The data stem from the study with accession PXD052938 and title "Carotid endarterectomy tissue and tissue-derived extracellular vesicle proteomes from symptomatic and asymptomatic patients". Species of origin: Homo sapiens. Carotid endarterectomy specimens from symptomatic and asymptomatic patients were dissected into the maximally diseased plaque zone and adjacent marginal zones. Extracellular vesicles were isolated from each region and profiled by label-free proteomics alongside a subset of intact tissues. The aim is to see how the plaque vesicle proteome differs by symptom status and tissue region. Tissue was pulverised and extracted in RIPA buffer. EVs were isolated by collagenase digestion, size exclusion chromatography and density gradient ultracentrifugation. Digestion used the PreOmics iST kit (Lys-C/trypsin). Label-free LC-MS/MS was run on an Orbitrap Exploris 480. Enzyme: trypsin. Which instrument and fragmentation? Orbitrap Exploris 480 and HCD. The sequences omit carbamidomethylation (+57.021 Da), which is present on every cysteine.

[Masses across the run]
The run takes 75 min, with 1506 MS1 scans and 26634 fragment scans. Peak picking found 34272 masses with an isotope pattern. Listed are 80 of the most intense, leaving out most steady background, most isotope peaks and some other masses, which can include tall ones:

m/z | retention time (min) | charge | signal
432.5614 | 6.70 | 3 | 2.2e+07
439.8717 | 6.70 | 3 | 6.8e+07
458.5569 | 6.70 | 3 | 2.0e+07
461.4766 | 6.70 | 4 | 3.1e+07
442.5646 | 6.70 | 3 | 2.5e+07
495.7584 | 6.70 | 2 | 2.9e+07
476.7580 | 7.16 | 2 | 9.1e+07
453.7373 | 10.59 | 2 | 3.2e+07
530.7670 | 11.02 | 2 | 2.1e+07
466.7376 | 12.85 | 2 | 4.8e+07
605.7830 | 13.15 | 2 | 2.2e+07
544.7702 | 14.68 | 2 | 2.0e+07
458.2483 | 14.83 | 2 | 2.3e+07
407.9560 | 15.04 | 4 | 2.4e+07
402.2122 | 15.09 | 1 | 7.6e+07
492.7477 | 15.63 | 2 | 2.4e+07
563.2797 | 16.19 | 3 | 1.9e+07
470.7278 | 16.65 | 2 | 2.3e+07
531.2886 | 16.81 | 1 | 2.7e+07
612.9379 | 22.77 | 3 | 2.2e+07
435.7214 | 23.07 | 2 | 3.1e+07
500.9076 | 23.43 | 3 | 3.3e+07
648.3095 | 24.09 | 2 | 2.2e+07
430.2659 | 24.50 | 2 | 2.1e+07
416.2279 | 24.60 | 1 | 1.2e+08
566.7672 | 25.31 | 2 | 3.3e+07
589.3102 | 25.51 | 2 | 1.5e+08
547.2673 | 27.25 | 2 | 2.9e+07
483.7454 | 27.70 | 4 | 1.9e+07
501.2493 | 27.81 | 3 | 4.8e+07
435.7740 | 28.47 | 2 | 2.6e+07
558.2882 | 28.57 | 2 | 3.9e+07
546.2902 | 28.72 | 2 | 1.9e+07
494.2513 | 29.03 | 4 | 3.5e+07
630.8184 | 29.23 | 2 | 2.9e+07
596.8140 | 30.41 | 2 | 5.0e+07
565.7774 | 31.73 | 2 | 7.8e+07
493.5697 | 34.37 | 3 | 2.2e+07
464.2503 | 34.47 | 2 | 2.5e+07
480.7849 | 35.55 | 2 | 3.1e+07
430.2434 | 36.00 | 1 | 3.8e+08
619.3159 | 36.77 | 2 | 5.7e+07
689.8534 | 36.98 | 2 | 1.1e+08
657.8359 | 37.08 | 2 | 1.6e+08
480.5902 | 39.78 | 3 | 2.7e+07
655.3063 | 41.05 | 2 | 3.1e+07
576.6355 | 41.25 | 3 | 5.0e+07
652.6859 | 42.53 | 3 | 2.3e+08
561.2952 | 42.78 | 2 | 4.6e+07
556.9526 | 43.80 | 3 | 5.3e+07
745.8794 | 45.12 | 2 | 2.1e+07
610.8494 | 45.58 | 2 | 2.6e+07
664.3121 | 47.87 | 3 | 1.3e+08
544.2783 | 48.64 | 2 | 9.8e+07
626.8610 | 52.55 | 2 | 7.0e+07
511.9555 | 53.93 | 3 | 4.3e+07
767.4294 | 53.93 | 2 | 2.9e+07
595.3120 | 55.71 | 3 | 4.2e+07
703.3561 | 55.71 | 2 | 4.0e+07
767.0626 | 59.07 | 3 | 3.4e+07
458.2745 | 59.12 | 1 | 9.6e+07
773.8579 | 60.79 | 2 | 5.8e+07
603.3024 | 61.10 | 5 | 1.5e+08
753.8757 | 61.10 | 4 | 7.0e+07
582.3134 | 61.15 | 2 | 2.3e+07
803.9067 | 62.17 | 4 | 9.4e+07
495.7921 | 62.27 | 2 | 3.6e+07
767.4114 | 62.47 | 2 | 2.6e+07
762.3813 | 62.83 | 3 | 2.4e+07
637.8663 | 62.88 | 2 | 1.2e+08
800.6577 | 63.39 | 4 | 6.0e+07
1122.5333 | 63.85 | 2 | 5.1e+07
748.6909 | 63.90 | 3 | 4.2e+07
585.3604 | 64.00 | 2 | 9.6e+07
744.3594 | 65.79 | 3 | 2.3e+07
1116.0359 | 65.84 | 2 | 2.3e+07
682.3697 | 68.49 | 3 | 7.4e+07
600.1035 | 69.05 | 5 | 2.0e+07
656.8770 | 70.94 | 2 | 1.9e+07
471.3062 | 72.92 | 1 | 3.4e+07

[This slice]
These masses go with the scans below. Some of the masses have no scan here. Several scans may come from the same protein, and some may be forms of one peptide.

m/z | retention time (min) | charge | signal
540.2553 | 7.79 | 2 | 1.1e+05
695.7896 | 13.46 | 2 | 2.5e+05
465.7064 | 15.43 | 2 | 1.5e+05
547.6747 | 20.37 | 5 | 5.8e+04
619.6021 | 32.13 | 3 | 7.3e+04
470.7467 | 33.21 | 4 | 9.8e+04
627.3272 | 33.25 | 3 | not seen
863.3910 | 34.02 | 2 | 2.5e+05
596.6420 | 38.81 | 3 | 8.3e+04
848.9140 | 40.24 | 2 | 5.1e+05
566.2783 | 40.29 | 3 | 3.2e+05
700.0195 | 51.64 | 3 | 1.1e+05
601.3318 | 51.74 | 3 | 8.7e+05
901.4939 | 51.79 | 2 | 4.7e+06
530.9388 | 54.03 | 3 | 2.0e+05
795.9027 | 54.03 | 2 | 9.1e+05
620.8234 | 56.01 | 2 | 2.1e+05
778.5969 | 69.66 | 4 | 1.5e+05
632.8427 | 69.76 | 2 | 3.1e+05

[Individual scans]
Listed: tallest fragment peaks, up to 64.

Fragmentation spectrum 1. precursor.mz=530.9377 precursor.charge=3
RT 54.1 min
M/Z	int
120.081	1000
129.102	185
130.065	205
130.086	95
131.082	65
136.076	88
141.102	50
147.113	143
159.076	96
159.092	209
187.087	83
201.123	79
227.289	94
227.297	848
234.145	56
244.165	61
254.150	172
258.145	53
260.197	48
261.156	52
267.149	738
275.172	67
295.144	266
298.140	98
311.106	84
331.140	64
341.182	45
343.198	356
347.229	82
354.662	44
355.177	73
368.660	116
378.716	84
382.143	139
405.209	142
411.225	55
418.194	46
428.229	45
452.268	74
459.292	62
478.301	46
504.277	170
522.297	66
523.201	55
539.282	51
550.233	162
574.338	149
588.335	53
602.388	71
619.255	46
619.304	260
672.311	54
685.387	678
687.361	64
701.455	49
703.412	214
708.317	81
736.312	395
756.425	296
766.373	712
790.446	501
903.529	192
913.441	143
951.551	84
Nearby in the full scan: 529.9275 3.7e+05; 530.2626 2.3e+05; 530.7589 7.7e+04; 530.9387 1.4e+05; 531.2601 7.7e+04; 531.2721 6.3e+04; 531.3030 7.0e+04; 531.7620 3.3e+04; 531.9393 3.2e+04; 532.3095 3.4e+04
Candidates, best first:
1) M(+15.99)YAPAWVAPEALQK: firm, 99%
Peak annotations:
y6 685.39
b6 736.31
y6 2+ 343.20
y7 756.43
imm(W) 159.09
y1-H2O 129.10
b5 550.23
y1 147.11
b3 382.14
internal APE 298.14
y1-NH3 130.09
imm(Y) 136.08
y7 2+ 378.72
b2 311.11
a6 708.32
internal PAW 355.18
y2 275.17
y4 459.29
internal PEAL 411.23
b6-CH4SO 672.31
y5 588.34
y2-NH3 258.15
internal PEALQ 539.28
internal AWVA 428.23
Probably co-isolated: GTLSGWILSK, charge 2, m/z 531.30; its peaks: b2 159.08, y2 234.15, y3 347.23, y6 703.41, y7 790.45, y8 903.53

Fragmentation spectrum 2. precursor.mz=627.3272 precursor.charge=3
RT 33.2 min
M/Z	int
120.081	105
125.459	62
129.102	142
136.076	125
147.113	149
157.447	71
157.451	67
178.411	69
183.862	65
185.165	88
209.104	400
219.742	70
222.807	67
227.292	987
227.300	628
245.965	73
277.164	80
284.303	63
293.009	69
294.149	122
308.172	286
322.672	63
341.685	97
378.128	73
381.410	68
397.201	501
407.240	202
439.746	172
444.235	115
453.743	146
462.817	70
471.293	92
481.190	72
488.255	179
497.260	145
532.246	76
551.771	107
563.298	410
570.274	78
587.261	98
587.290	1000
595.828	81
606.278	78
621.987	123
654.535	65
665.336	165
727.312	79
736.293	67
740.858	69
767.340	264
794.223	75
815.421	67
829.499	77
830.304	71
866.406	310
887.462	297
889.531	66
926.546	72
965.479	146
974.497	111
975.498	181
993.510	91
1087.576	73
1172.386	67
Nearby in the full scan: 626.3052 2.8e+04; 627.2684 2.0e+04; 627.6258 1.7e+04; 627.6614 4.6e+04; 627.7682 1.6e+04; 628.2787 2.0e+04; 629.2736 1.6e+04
Candidates, best first:
1) IEREHQISPGDFPNLK: good, 90%
Peak annotations:
b6 2+ 397.20
y8 887.46
b8-H2O 975.50
b8-H2O 2+ 488.26
b5 665.34
y1 147.11
b7 2+ 453.74
b8 2+ 497.26
y1-H2O 129.10
y8 2+ 444.24
y9 974.50
imm(F) 120.08
y4 471.29
b8 993.51
y10 1087.58

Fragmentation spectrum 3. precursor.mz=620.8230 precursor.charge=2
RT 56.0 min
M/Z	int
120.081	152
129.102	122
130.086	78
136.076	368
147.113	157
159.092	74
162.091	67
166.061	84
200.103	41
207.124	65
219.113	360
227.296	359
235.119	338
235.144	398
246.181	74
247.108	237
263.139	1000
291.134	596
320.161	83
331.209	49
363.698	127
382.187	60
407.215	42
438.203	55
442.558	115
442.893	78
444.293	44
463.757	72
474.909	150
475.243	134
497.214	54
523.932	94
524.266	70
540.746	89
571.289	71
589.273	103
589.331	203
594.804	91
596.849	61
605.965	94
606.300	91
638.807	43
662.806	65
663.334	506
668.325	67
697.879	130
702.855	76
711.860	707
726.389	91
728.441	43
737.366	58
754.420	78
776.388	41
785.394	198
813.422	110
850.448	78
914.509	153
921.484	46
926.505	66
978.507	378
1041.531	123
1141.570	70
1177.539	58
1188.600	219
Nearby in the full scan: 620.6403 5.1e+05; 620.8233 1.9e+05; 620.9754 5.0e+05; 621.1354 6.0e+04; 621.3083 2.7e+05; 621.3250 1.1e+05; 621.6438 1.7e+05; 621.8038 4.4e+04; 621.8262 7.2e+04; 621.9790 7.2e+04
Candidates, best first:
1) VYGALM(+15.99)WSLGK: firm, 99%
Peak annotations:
b2 263.14
a2 235.14
y9 978.51
imm(Y) 136.08
y1 147.11
y9-CH4SO 914.51
y1-H2O 129.10
b3 320.16
y7 850.45
y1-NH3 130.09
imm(W) 159.09
y10 2+ 571.29
y10 1141.57
y6 737.37
y8 921.48

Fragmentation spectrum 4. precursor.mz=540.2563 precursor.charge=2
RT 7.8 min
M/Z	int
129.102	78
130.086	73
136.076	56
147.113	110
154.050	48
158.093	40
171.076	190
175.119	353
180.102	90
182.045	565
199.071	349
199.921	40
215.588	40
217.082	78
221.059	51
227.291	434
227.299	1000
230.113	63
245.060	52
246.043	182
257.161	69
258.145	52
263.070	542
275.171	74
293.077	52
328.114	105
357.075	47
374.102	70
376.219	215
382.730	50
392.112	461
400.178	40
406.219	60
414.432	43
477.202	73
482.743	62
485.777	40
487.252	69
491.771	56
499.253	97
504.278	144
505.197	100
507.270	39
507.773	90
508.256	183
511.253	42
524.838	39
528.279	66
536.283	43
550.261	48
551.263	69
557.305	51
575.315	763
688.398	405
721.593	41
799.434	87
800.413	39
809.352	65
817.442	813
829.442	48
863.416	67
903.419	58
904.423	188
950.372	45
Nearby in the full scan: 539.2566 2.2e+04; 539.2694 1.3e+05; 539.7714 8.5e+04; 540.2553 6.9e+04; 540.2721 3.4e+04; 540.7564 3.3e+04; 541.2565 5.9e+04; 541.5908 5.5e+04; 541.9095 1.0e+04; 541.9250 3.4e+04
Candidates, best first:
1) DM(+15.99)EIAQTQK: firm, 99%
Peak annotations:
y7 817.44
y5 575.32
b2 263.07
b3 392.11
y6 688.40
b2-CH4SO 199.07
y3 376.22
precursor-CH4SO 2+ 508.26
y4 504.28
y1 147.11
b3-CH4SO 328.11
b4 505.20
y7-H2O 799.43
y1-H2O 129.10
y2 275.17
y1-NH3 130.09
a4 477.20
b3-H2O 374.10
y4-NH3 487.25
y2-H2O 257.16
internal QT 230.11
y8 2+ 482.74
b2-H2O 245.06
y2-NH3 258.15
y5-H2O 557.31
y7-NH3 800.41

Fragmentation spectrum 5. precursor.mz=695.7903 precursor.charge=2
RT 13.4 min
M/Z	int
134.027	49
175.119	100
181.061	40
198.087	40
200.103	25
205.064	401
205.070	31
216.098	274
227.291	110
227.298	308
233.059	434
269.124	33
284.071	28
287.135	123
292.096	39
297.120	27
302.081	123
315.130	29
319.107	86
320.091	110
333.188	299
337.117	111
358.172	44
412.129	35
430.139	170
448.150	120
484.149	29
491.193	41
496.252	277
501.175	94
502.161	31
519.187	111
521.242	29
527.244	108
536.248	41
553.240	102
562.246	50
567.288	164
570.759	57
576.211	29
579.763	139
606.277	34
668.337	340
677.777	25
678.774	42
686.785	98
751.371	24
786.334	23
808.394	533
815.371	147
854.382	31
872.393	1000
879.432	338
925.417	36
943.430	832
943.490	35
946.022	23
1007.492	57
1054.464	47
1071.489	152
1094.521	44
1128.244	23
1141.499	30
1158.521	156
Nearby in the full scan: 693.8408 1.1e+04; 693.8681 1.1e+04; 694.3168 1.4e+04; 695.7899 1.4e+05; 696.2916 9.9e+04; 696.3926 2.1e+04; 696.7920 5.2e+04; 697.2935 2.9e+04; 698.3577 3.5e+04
Candidates, best first: unidentified

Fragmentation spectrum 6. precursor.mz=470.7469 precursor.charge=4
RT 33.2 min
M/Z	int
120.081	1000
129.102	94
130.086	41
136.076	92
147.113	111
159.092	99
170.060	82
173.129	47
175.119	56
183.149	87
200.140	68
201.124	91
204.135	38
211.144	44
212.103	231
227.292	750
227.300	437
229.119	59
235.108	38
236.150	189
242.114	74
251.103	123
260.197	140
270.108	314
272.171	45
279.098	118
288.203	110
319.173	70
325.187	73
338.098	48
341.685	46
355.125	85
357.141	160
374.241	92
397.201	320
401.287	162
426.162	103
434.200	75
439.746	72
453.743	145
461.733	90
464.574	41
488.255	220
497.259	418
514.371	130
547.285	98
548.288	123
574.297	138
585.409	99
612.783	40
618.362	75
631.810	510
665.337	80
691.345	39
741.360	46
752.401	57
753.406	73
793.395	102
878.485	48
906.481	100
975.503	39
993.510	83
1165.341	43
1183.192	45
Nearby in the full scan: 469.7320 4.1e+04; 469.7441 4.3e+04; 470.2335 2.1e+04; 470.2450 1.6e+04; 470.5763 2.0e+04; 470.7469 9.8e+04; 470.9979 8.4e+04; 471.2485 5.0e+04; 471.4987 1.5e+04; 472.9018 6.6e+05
Same neutral mass as scan 2, at another charge and at about the same time. Shared peaks include that scan's b5, b6 2+, b7 2+, b8, b8 2+ and y1.
Candidates, best first:
1) IEREHQISPGDFPNLK: firm, 99%
Peak annotations:
imm(F) 120.08
b11 2+ 631.81
b8 2+ 497.26
b6 2+ 397.20
internal PGD 270.11
internal PN 212.10
b8-H2O 2+ 488.26
y4 2+ 236.15
internal SPGD 357.14
b7 2+ 453.74
y2 260.20
b10 2+ 574.30
y1 147.11
b6 793.40
b7 906.48
y1-H2O 129.10
y3 374.24
internal IS 201.12
b8 993.51
b5 665.34
y5 618.36
internal SPG 242.11
internal PNL 325.19
a7 878.49
internal IS-CO 173.13
y1-NH3 130.09
b8-H2O 975.50

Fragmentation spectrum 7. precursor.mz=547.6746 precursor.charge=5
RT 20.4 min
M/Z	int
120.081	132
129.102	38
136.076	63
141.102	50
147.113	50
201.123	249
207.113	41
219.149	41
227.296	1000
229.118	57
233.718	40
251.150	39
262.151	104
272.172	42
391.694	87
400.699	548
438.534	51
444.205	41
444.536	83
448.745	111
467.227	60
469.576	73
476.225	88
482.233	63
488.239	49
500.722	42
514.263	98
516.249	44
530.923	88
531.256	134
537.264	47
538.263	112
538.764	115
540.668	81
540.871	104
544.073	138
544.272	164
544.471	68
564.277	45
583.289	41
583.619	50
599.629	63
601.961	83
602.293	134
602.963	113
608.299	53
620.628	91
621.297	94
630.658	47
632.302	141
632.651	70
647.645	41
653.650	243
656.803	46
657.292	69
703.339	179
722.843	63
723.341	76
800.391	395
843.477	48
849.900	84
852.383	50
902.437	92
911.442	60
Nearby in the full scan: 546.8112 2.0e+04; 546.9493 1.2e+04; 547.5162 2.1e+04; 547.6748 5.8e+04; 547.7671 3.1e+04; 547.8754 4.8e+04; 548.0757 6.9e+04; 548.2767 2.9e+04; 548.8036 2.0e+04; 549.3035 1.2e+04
Candidates, best first:
1) QHQGAEHPQPHTLFVGGLPASSHSSK: tentative, 60%
Peak annotations:
y8 2+ 400.70
y8 800.39
y7 703.34
precursor-NH3 5+ 544.27
y6 632.30
precursor-H2O 5+ 544.07
imm(F) 120.08
y11 2+ 514.26
b17-H2O 2+ 902.44
y8-H2O 2+ 391.69
b13-NH3 2+ 13C 723.34
precursor-NH3 5+ 13C 544.47
b13-NH3 2+ 722.84
b17 2+ 911.44
y1 147.11
y1-H2O 129.10

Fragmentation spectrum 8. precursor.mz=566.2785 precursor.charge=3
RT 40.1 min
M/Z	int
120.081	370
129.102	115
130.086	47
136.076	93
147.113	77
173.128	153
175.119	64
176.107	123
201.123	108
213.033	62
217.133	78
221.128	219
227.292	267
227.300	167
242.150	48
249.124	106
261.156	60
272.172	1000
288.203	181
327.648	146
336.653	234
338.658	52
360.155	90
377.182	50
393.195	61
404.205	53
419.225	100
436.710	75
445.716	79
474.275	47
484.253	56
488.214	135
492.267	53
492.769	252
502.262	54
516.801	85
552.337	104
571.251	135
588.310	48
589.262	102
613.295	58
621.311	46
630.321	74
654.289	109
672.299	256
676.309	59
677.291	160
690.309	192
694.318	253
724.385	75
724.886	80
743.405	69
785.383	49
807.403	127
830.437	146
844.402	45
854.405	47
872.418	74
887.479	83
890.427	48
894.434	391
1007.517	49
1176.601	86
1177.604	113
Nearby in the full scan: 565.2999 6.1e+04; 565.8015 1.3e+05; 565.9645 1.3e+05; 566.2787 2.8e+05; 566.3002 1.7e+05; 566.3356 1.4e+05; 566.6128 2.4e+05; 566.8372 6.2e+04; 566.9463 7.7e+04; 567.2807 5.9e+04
Candidates, best first:
1) PFDQTTISLQM(+15.99)GTNK: firm, 99%
Peak annotations:
y8 894.43
imm(F) 120.08
b6-H2O 672.30
y6 694.32
b6 690.31
y6-NH3 677.29
y8-CH4SO 830.44
b5-H2O 571.25
b4 488.21
y7 807.40
y1-H2O 129.10
b5 589.26
y4 419.23
b3 360.16
a2 217.13
y1 147.11
b8-H2O 872.42
y6-CH4SO 630.32
y7-CH4SO 743.41
y2 261.16
y6-H2O 676.31
y5-CH4SO 502.26
y7 2+ 404.21
y6-H2O 2+ 338.66
b7-H2O 785.38
y9 1007.52
b8 890.43
y1-NH3 130.09

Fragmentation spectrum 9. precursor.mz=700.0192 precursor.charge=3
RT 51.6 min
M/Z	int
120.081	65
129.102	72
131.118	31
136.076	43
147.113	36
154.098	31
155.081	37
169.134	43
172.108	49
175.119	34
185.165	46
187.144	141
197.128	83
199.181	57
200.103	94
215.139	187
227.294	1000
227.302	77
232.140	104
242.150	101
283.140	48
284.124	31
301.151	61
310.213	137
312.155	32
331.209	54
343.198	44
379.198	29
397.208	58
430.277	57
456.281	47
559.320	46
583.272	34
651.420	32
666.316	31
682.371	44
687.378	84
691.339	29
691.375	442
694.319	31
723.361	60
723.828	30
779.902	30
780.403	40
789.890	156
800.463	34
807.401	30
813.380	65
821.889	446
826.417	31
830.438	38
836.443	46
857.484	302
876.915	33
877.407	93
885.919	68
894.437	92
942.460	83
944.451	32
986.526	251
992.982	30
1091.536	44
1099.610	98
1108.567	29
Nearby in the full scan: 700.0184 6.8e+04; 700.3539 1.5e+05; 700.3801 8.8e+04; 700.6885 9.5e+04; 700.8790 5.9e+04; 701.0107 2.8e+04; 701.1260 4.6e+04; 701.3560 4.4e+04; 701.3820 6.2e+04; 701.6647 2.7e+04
Candidates, best first:
1) LTLQPVDNSTISLQM(+15.99)GTNK + a sodium ion in place of a proton (+21.982 Da) (site open): good, 90%
Peak annotations:
y15 2+ 821.89
b2 215.14
y15-CH4SO 2+ 789.89
a2 187.14
b3-H2O 310.21
y8-NH3 877.41
y8 894.44
b2-H2O 197.13
y17 2+ 942.46
y1-H2O 129.10
y16 2+ 885.92
y15-NH3 2+ 813.38
b4 456.28
internal TLQ 343.20
b10 1091.54
y8-CH4SO 830.44
y1 147.11
y16-H2O 2+ 876.92
y6 694.32
y18 2+ 992.98
y7 807.40
y13 2+ 723.83
y10 1108.57

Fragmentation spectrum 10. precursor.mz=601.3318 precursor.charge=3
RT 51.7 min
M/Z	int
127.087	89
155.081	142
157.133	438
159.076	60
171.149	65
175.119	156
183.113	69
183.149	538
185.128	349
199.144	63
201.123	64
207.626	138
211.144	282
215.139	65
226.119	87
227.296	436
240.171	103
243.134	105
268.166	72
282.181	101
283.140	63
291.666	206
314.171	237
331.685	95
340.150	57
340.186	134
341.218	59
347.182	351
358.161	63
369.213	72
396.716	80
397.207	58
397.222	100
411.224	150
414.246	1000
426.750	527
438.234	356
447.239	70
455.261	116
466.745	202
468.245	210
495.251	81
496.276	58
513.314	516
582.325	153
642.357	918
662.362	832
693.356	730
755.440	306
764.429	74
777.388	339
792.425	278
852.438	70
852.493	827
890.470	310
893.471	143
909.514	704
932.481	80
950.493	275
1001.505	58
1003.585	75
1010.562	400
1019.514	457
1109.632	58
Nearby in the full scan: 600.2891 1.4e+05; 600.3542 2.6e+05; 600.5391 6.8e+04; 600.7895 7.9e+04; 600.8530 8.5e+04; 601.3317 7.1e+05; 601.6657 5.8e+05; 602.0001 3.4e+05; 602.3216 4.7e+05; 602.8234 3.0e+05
Candidates, best first:
1) PLAEGPQVTGPIEVPAAR: firm, 99%
Peak annotations:
y4 414.25
y6 642.36
y8 852.49
b7 693.36
y9 909.51
a2 183.15
y8 2+ 426.75
y5 513.31
internal LA-CO 157.13
y10 1010.56
internal LA 185.13
y7 755.44
b2 211.14
b8 792.43
b10 950.49
internal LAE 314.17
b5 468.25
y1 175.12
b4 411.22
b9 893.47
internal GP 155.08
y4 2+ 207.63
internal PIE 340.19
y9 2+ 455.26
internal IE 243.13
b3 282.18
y4-NH3 397.22
internal GP-CO 127.09
internal PQ 226.12
b10-H2O 932.48
a8 764.43
internal GPI 268.17
internal TGPI 369.21
internal VT-H2O 183.11
internal IE-CO 215.14
internal VT 201.12
internal GPQ 283.14
internal TG 159.08
internal GPIE 397.21
y11 1109.63

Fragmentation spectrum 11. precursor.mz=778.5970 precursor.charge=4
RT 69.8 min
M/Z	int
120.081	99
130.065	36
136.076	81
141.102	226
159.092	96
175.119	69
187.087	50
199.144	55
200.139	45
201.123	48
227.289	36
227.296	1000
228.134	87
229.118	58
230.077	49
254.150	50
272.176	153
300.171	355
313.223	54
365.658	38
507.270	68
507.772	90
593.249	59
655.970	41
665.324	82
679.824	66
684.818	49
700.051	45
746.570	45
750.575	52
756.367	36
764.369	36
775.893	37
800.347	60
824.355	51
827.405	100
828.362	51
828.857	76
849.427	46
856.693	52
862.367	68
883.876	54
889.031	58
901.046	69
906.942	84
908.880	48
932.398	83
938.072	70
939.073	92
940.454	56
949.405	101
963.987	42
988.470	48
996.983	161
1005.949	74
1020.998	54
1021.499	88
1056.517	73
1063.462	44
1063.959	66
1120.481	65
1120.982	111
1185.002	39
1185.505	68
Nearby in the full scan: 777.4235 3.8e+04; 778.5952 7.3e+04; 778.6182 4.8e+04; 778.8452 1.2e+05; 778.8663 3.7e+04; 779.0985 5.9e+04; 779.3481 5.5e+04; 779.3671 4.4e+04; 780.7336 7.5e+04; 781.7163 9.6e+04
Candidates, best first: no peptide assigned

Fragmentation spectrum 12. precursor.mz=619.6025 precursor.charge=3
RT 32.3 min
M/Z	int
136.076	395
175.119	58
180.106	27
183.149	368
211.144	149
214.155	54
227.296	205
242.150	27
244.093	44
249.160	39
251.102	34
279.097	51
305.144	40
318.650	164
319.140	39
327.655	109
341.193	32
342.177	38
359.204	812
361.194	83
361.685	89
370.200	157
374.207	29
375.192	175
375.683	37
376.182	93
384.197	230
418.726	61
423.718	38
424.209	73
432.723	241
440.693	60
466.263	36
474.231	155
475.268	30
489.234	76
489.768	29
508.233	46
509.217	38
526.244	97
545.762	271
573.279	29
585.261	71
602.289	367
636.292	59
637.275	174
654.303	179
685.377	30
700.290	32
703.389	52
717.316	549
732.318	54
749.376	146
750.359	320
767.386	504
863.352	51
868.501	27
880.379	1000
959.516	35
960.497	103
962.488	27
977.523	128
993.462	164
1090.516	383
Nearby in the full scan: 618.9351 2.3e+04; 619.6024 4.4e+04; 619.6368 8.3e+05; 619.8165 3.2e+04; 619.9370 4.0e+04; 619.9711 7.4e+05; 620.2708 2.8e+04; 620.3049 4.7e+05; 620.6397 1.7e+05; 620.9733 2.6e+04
Candidates, best first: unassigned

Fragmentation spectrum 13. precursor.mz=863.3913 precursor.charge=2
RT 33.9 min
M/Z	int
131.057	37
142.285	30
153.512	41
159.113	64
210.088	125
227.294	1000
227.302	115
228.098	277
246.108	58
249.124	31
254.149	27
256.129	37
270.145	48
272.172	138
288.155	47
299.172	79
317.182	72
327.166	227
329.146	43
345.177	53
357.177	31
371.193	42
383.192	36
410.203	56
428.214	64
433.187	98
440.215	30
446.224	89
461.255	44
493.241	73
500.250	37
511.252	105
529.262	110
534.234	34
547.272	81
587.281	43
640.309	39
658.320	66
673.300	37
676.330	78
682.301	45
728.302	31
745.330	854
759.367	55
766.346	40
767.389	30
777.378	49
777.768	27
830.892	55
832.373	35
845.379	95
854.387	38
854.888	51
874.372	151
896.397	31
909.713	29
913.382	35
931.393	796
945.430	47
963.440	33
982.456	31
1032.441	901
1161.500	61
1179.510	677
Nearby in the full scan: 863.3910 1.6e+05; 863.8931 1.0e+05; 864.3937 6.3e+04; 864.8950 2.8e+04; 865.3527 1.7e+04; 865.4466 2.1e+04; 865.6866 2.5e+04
Candidates, best first:
1) ASSVTTFTGEPN(+0.98)TCPR: fair, 80%
Peak annotations:
y9 1032.44
y6 745.33
y8 931.39
y10 1179.51
b3-H2O 228.10
b4-H2O 327.17
y7 874.37
y2 272.17
b6-H2O 529.26
b5 446.22
b6 547.27
b7-H2O 676.33
a4 317.18
b5-H2O 428.21
y10-H2O 1161.50
b3 246.11
b4 345.18
precursor-H2O 2+ 13C 854.89
b8-H2O 777.38
internal SVT-H2O 270.15
internal SVT 288.16
y12-H2O 2+ 682.30
precursor-H2O 2+ 854.39
y8-H2O 913.38
b10-H2O 963.44
y6-NH3 728.30
internal TF 249.12

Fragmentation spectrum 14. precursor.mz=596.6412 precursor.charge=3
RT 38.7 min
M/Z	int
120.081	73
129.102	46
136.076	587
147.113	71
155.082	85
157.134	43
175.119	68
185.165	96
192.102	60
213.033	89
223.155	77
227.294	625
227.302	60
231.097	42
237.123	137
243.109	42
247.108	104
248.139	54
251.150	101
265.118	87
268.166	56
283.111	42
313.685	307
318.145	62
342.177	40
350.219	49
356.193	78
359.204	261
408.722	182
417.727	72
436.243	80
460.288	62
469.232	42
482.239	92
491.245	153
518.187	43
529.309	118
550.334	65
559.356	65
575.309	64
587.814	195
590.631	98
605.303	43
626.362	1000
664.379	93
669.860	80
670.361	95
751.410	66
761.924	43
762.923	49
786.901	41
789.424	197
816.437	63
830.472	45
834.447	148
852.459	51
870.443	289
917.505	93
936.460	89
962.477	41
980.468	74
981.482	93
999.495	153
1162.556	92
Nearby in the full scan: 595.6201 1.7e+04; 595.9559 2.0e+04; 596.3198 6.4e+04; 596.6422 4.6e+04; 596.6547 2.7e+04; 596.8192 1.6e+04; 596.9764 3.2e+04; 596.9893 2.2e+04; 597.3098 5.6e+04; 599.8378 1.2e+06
Candidates, best first:
1) HIVLSGGSTM(+15.99)YPGLPSR: firm, 99%
Peak annotations:
y6 626.36
imm(Y) 136.08
y6 2+ 313.69
y3 359.20
y7 789.42
b10-H2O 2+ 491.25
b10 999.50
b9-H2O 834.45
y5 529.31
b2 251.15
b7 664.38
b10-H2O 981.48
b11 1162.56
y8 936.46
internal PG 155.08
a2 223.16
b9-H2O 2+ 417.73
y1 175.12
b8 751.41
b5 550.33
precursor-CH4SO 3+ 575.31
internal YPG 318.15
internal PGL 268.17
b9 852.46
b3 350.22
y3-NH3 342.18

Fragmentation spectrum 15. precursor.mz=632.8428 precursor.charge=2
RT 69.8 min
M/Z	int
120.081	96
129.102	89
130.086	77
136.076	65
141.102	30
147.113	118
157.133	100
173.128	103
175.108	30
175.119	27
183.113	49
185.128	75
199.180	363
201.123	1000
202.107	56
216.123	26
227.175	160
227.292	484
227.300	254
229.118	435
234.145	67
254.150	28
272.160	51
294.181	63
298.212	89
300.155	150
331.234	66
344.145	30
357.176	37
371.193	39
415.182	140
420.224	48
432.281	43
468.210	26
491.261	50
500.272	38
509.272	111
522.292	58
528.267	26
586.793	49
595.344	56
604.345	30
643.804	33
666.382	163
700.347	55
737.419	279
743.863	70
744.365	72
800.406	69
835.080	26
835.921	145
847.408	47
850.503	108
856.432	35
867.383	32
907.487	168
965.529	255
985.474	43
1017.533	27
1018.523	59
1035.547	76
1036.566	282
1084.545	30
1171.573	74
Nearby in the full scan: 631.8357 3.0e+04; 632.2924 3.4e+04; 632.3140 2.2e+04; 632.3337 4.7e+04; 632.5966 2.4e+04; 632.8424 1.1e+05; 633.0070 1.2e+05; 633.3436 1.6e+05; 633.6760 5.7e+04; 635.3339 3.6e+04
Candidates, best first:
1) DLADLAAYTALK: firm, 99%
Peak annotations:
a2 201.12
b2 229.12
y10 1036.57
y7 737.42
y9 965.53
y6 666.38
b3 300.16
b4 415.18
y1 147.11
y8 850.50
internal LA-CO 157.13
y1-H2O 129.10
y1-NH3 130.09
internal LA 185.13
y3 331.23
imm(Y) 136.08
y5 595.34
a3 272.16
y4 432.28
internal ADLA 371.19
a5 500.27
b5 528.27
Probably co-isolated: LIALSIDSVEDHLAWSK, charge 3, m/z 633.01; its peaks: b2 227.18, y2 234.15, b3 298.21, y3 420.22, y4 491.26, y5 604.35, y7 856.43, y8 985.47, y9 1084.55, y10 1171.57

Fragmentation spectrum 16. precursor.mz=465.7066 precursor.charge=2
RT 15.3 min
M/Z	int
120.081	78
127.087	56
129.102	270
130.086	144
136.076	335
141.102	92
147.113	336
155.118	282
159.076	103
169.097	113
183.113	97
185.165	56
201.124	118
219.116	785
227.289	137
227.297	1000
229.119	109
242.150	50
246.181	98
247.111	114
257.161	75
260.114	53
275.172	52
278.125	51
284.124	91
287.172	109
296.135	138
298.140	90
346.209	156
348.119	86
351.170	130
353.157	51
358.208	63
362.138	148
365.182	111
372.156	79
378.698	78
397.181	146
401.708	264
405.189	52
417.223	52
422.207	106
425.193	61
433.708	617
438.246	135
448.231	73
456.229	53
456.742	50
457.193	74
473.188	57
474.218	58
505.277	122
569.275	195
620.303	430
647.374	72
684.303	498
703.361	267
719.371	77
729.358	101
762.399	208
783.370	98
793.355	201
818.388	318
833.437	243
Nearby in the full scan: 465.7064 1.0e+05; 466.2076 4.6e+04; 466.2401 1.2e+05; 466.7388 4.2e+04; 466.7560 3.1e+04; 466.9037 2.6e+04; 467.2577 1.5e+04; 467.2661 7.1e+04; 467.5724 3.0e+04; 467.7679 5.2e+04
Candidates, best first:
1) M(+15.99)VGFDMSK: firm, 99%
Peak annotations:
a2 219.12
precursor-CH4SO 2+ 433.71
y6 684.30
y1 147.11
y1-H2O 129.10
y1-NH3 130.09
b2 247.11
y3 365.18
y7 783.37
b2-CH4SO 183.11
imm(F) 120.08
precursor-NH3 2+ 457.19

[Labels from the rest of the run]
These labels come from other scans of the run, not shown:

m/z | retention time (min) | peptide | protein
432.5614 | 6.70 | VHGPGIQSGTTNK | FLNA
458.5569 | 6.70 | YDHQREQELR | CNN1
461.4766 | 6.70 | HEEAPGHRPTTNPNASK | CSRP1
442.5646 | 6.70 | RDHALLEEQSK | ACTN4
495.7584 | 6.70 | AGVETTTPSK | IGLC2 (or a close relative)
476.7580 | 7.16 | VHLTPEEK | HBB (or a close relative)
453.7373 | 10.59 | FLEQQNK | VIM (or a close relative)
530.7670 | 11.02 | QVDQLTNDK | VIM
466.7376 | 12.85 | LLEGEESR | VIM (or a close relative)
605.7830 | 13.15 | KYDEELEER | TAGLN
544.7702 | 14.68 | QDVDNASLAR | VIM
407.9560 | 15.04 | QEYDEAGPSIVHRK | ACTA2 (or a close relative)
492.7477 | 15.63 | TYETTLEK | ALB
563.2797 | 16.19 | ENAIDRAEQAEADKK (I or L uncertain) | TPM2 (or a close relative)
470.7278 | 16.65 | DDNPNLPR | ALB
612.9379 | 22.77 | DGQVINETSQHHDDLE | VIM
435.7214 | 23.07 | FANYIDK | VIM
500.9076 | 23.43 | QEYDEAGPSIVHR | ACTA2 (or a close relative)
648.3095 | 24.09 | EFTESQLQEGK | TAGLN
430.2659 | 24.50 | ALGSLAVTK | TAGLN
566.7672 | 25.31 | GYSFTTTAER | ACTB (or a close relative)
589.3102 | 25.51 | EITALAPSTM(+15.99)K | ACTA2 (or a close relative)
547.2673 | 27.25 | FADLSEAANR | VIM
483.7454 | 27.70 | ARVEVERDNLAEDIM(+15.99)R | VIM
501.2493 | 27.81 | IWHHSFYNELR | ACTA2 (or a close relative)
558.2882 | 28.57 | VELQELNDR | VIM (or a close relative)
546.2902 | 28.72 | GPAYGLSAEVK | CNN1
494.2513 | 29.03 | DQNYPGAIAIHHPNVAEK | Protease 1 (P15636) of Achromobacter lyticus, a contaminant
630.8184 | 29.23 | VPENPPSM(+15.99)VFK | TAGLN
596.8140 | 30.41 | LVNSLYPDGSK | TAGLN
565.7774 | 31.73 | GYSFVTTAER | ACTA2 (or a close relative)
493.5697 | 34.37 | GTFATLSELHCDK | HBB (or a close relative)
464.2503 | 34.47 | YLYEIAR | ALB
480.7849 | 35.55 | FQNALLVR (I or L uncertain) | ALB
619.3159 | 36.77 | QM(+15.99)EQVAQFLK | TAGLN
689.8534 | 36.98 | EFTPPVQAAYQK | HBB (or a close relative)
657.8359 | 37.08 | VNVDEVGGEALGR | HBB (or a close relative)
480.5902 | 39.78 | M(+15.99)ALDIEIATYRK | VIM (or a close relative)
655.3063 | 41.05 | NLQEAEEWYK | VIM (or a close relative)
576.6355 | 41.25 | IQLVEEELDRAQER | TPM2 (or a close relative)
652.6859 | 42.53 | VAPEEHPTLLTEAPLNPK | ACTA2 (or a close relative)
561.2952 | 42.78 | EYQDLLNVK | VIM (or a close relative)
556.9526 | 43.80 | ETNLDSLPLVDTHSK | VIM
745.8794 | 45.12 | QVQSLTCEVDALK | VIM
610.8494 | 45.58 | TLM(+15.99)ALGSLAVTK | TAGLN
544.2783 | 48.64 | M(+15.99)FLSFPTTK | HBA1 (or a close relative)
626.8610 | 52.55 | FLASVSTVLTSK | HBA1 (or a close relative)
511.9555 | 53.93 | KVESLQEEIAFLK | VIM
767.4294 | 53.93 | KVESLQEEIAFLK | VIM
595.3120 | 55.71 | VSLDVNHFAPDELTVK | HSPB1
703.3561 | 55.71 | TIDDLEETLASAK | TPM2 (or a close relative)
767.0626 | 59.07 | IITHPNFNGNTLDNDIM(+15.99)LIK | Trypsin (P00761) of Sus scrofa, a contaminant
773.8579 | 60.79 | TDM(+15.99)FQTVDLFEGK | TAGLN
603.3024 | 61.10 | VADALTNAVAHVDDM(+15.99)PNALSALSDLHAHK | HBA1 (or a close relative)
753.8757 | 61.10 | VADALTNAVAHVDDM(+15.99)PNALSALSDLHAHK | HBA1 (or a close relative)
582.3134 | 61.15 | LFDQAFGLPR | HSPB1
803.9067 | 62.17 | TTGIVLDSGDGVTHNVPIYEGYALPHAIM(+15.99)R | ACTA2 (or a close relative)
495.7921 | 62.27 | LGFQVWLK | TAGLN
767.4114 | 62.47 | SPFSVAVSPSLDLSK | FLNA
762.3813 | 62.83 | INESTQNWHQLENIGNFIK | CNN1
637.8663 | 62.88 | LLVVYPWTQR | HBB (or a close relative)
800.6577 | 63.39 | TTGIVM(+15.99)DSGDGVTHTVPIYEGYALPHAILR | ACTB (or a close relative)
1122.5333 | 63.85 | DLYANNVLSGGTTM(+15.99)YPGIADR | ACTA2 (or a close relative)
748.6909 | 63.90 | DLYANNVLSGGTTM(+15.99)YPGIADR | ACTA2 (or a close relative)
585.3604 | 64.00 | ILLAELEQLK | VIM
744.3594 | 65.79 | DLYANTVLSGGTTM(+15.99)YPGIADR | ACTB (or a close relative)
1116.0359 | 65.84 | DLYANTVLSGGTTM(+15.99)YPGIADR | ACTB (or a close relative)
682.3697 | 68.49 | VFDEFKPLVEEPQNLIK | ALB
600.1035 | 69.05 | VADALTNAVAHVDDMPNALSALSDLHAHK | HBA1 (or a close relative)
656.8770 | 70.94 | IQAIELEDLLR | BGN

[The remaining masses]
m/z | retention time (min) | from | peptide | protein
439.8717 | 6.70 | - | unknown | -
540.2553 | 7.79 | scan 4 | DM(+15.99)EIAQTQK | MAP4
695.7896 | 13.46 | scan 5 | unknown | -
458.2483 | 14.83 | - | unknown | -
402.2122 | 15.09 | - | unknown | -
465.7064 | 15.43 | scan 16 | M(+15.99)VGFDMSK | SCP2
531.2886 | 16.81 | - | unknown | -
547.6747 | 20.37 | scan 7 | QHQGAEHPQPHTLFVGGLPASSHSSK (uncertain) | LAMA5, if the peptide is right
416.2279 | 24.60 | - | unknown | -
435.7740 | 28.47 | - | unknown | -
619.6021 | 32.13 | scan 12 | unknown | -
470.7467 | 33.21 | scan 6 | IEREHQISPGDFPNLK | EHD3
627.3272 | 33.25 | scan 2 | IEREHQISPGDFPNLK | EHD3
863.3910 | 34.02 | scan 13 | ASSVTTFTGEPN(+0.98)TCPR (uncertain) | CRIP2, if the peptide is right
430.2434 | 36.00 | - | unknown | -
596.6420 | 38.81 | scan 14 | HIVLSGGSTM(+15.99)YPGLPSR | ACTR2
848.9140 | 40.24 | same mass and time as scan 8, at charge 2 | PFDQTTISLQM(+15.99)GTNK | CNN3
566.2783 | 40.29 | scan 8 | PFDQTTISLQM(+15.99)GTNK | CNN3
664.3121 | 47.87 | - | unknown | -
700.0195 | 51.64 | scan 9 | LTLQPVDNSTISLQM(+15.99)GTNK, carrying a sodium ion in place of a proton (+21.982 Da) at an undetermined site | CNN3
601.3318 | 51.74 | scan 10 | PLAEGPQVTGPIEVPAAR | CRIP2
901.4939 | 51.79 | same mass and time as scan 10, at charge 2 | PLAEGPQVTGPIEVPAAR | CRIP2
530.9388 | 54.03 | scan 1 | M(+15.99)YAPAWVAPEALQK | ILK
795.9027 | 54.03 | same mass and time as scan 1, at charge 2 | M(+15.99)YAPAWVAPEALQK | ILK
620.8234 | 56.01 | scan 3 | VYGALM(+15.99)WSLGK | EHD3 (or a close relative)
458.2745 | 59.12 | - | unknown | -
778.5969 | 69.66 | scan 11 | unknown | -
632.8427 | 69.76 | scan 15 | DLADLAAYTALK | LAMA5
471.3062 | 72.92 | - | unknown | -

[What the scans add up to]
- Scans 2, 3 and 6: 2 peptides of EH domain-containing protein 3 (EHD3, Q9NZN3). These scans cover residues 232-242 and 342-357 of its 535 residues. 1 of the peptides could also come from a close relative.
- Scans 8 and 9: 2 peptides of Calponin-3 (CNN3, Q15417). These scans cover residues 198-212 and 233-251 of its 329 residues.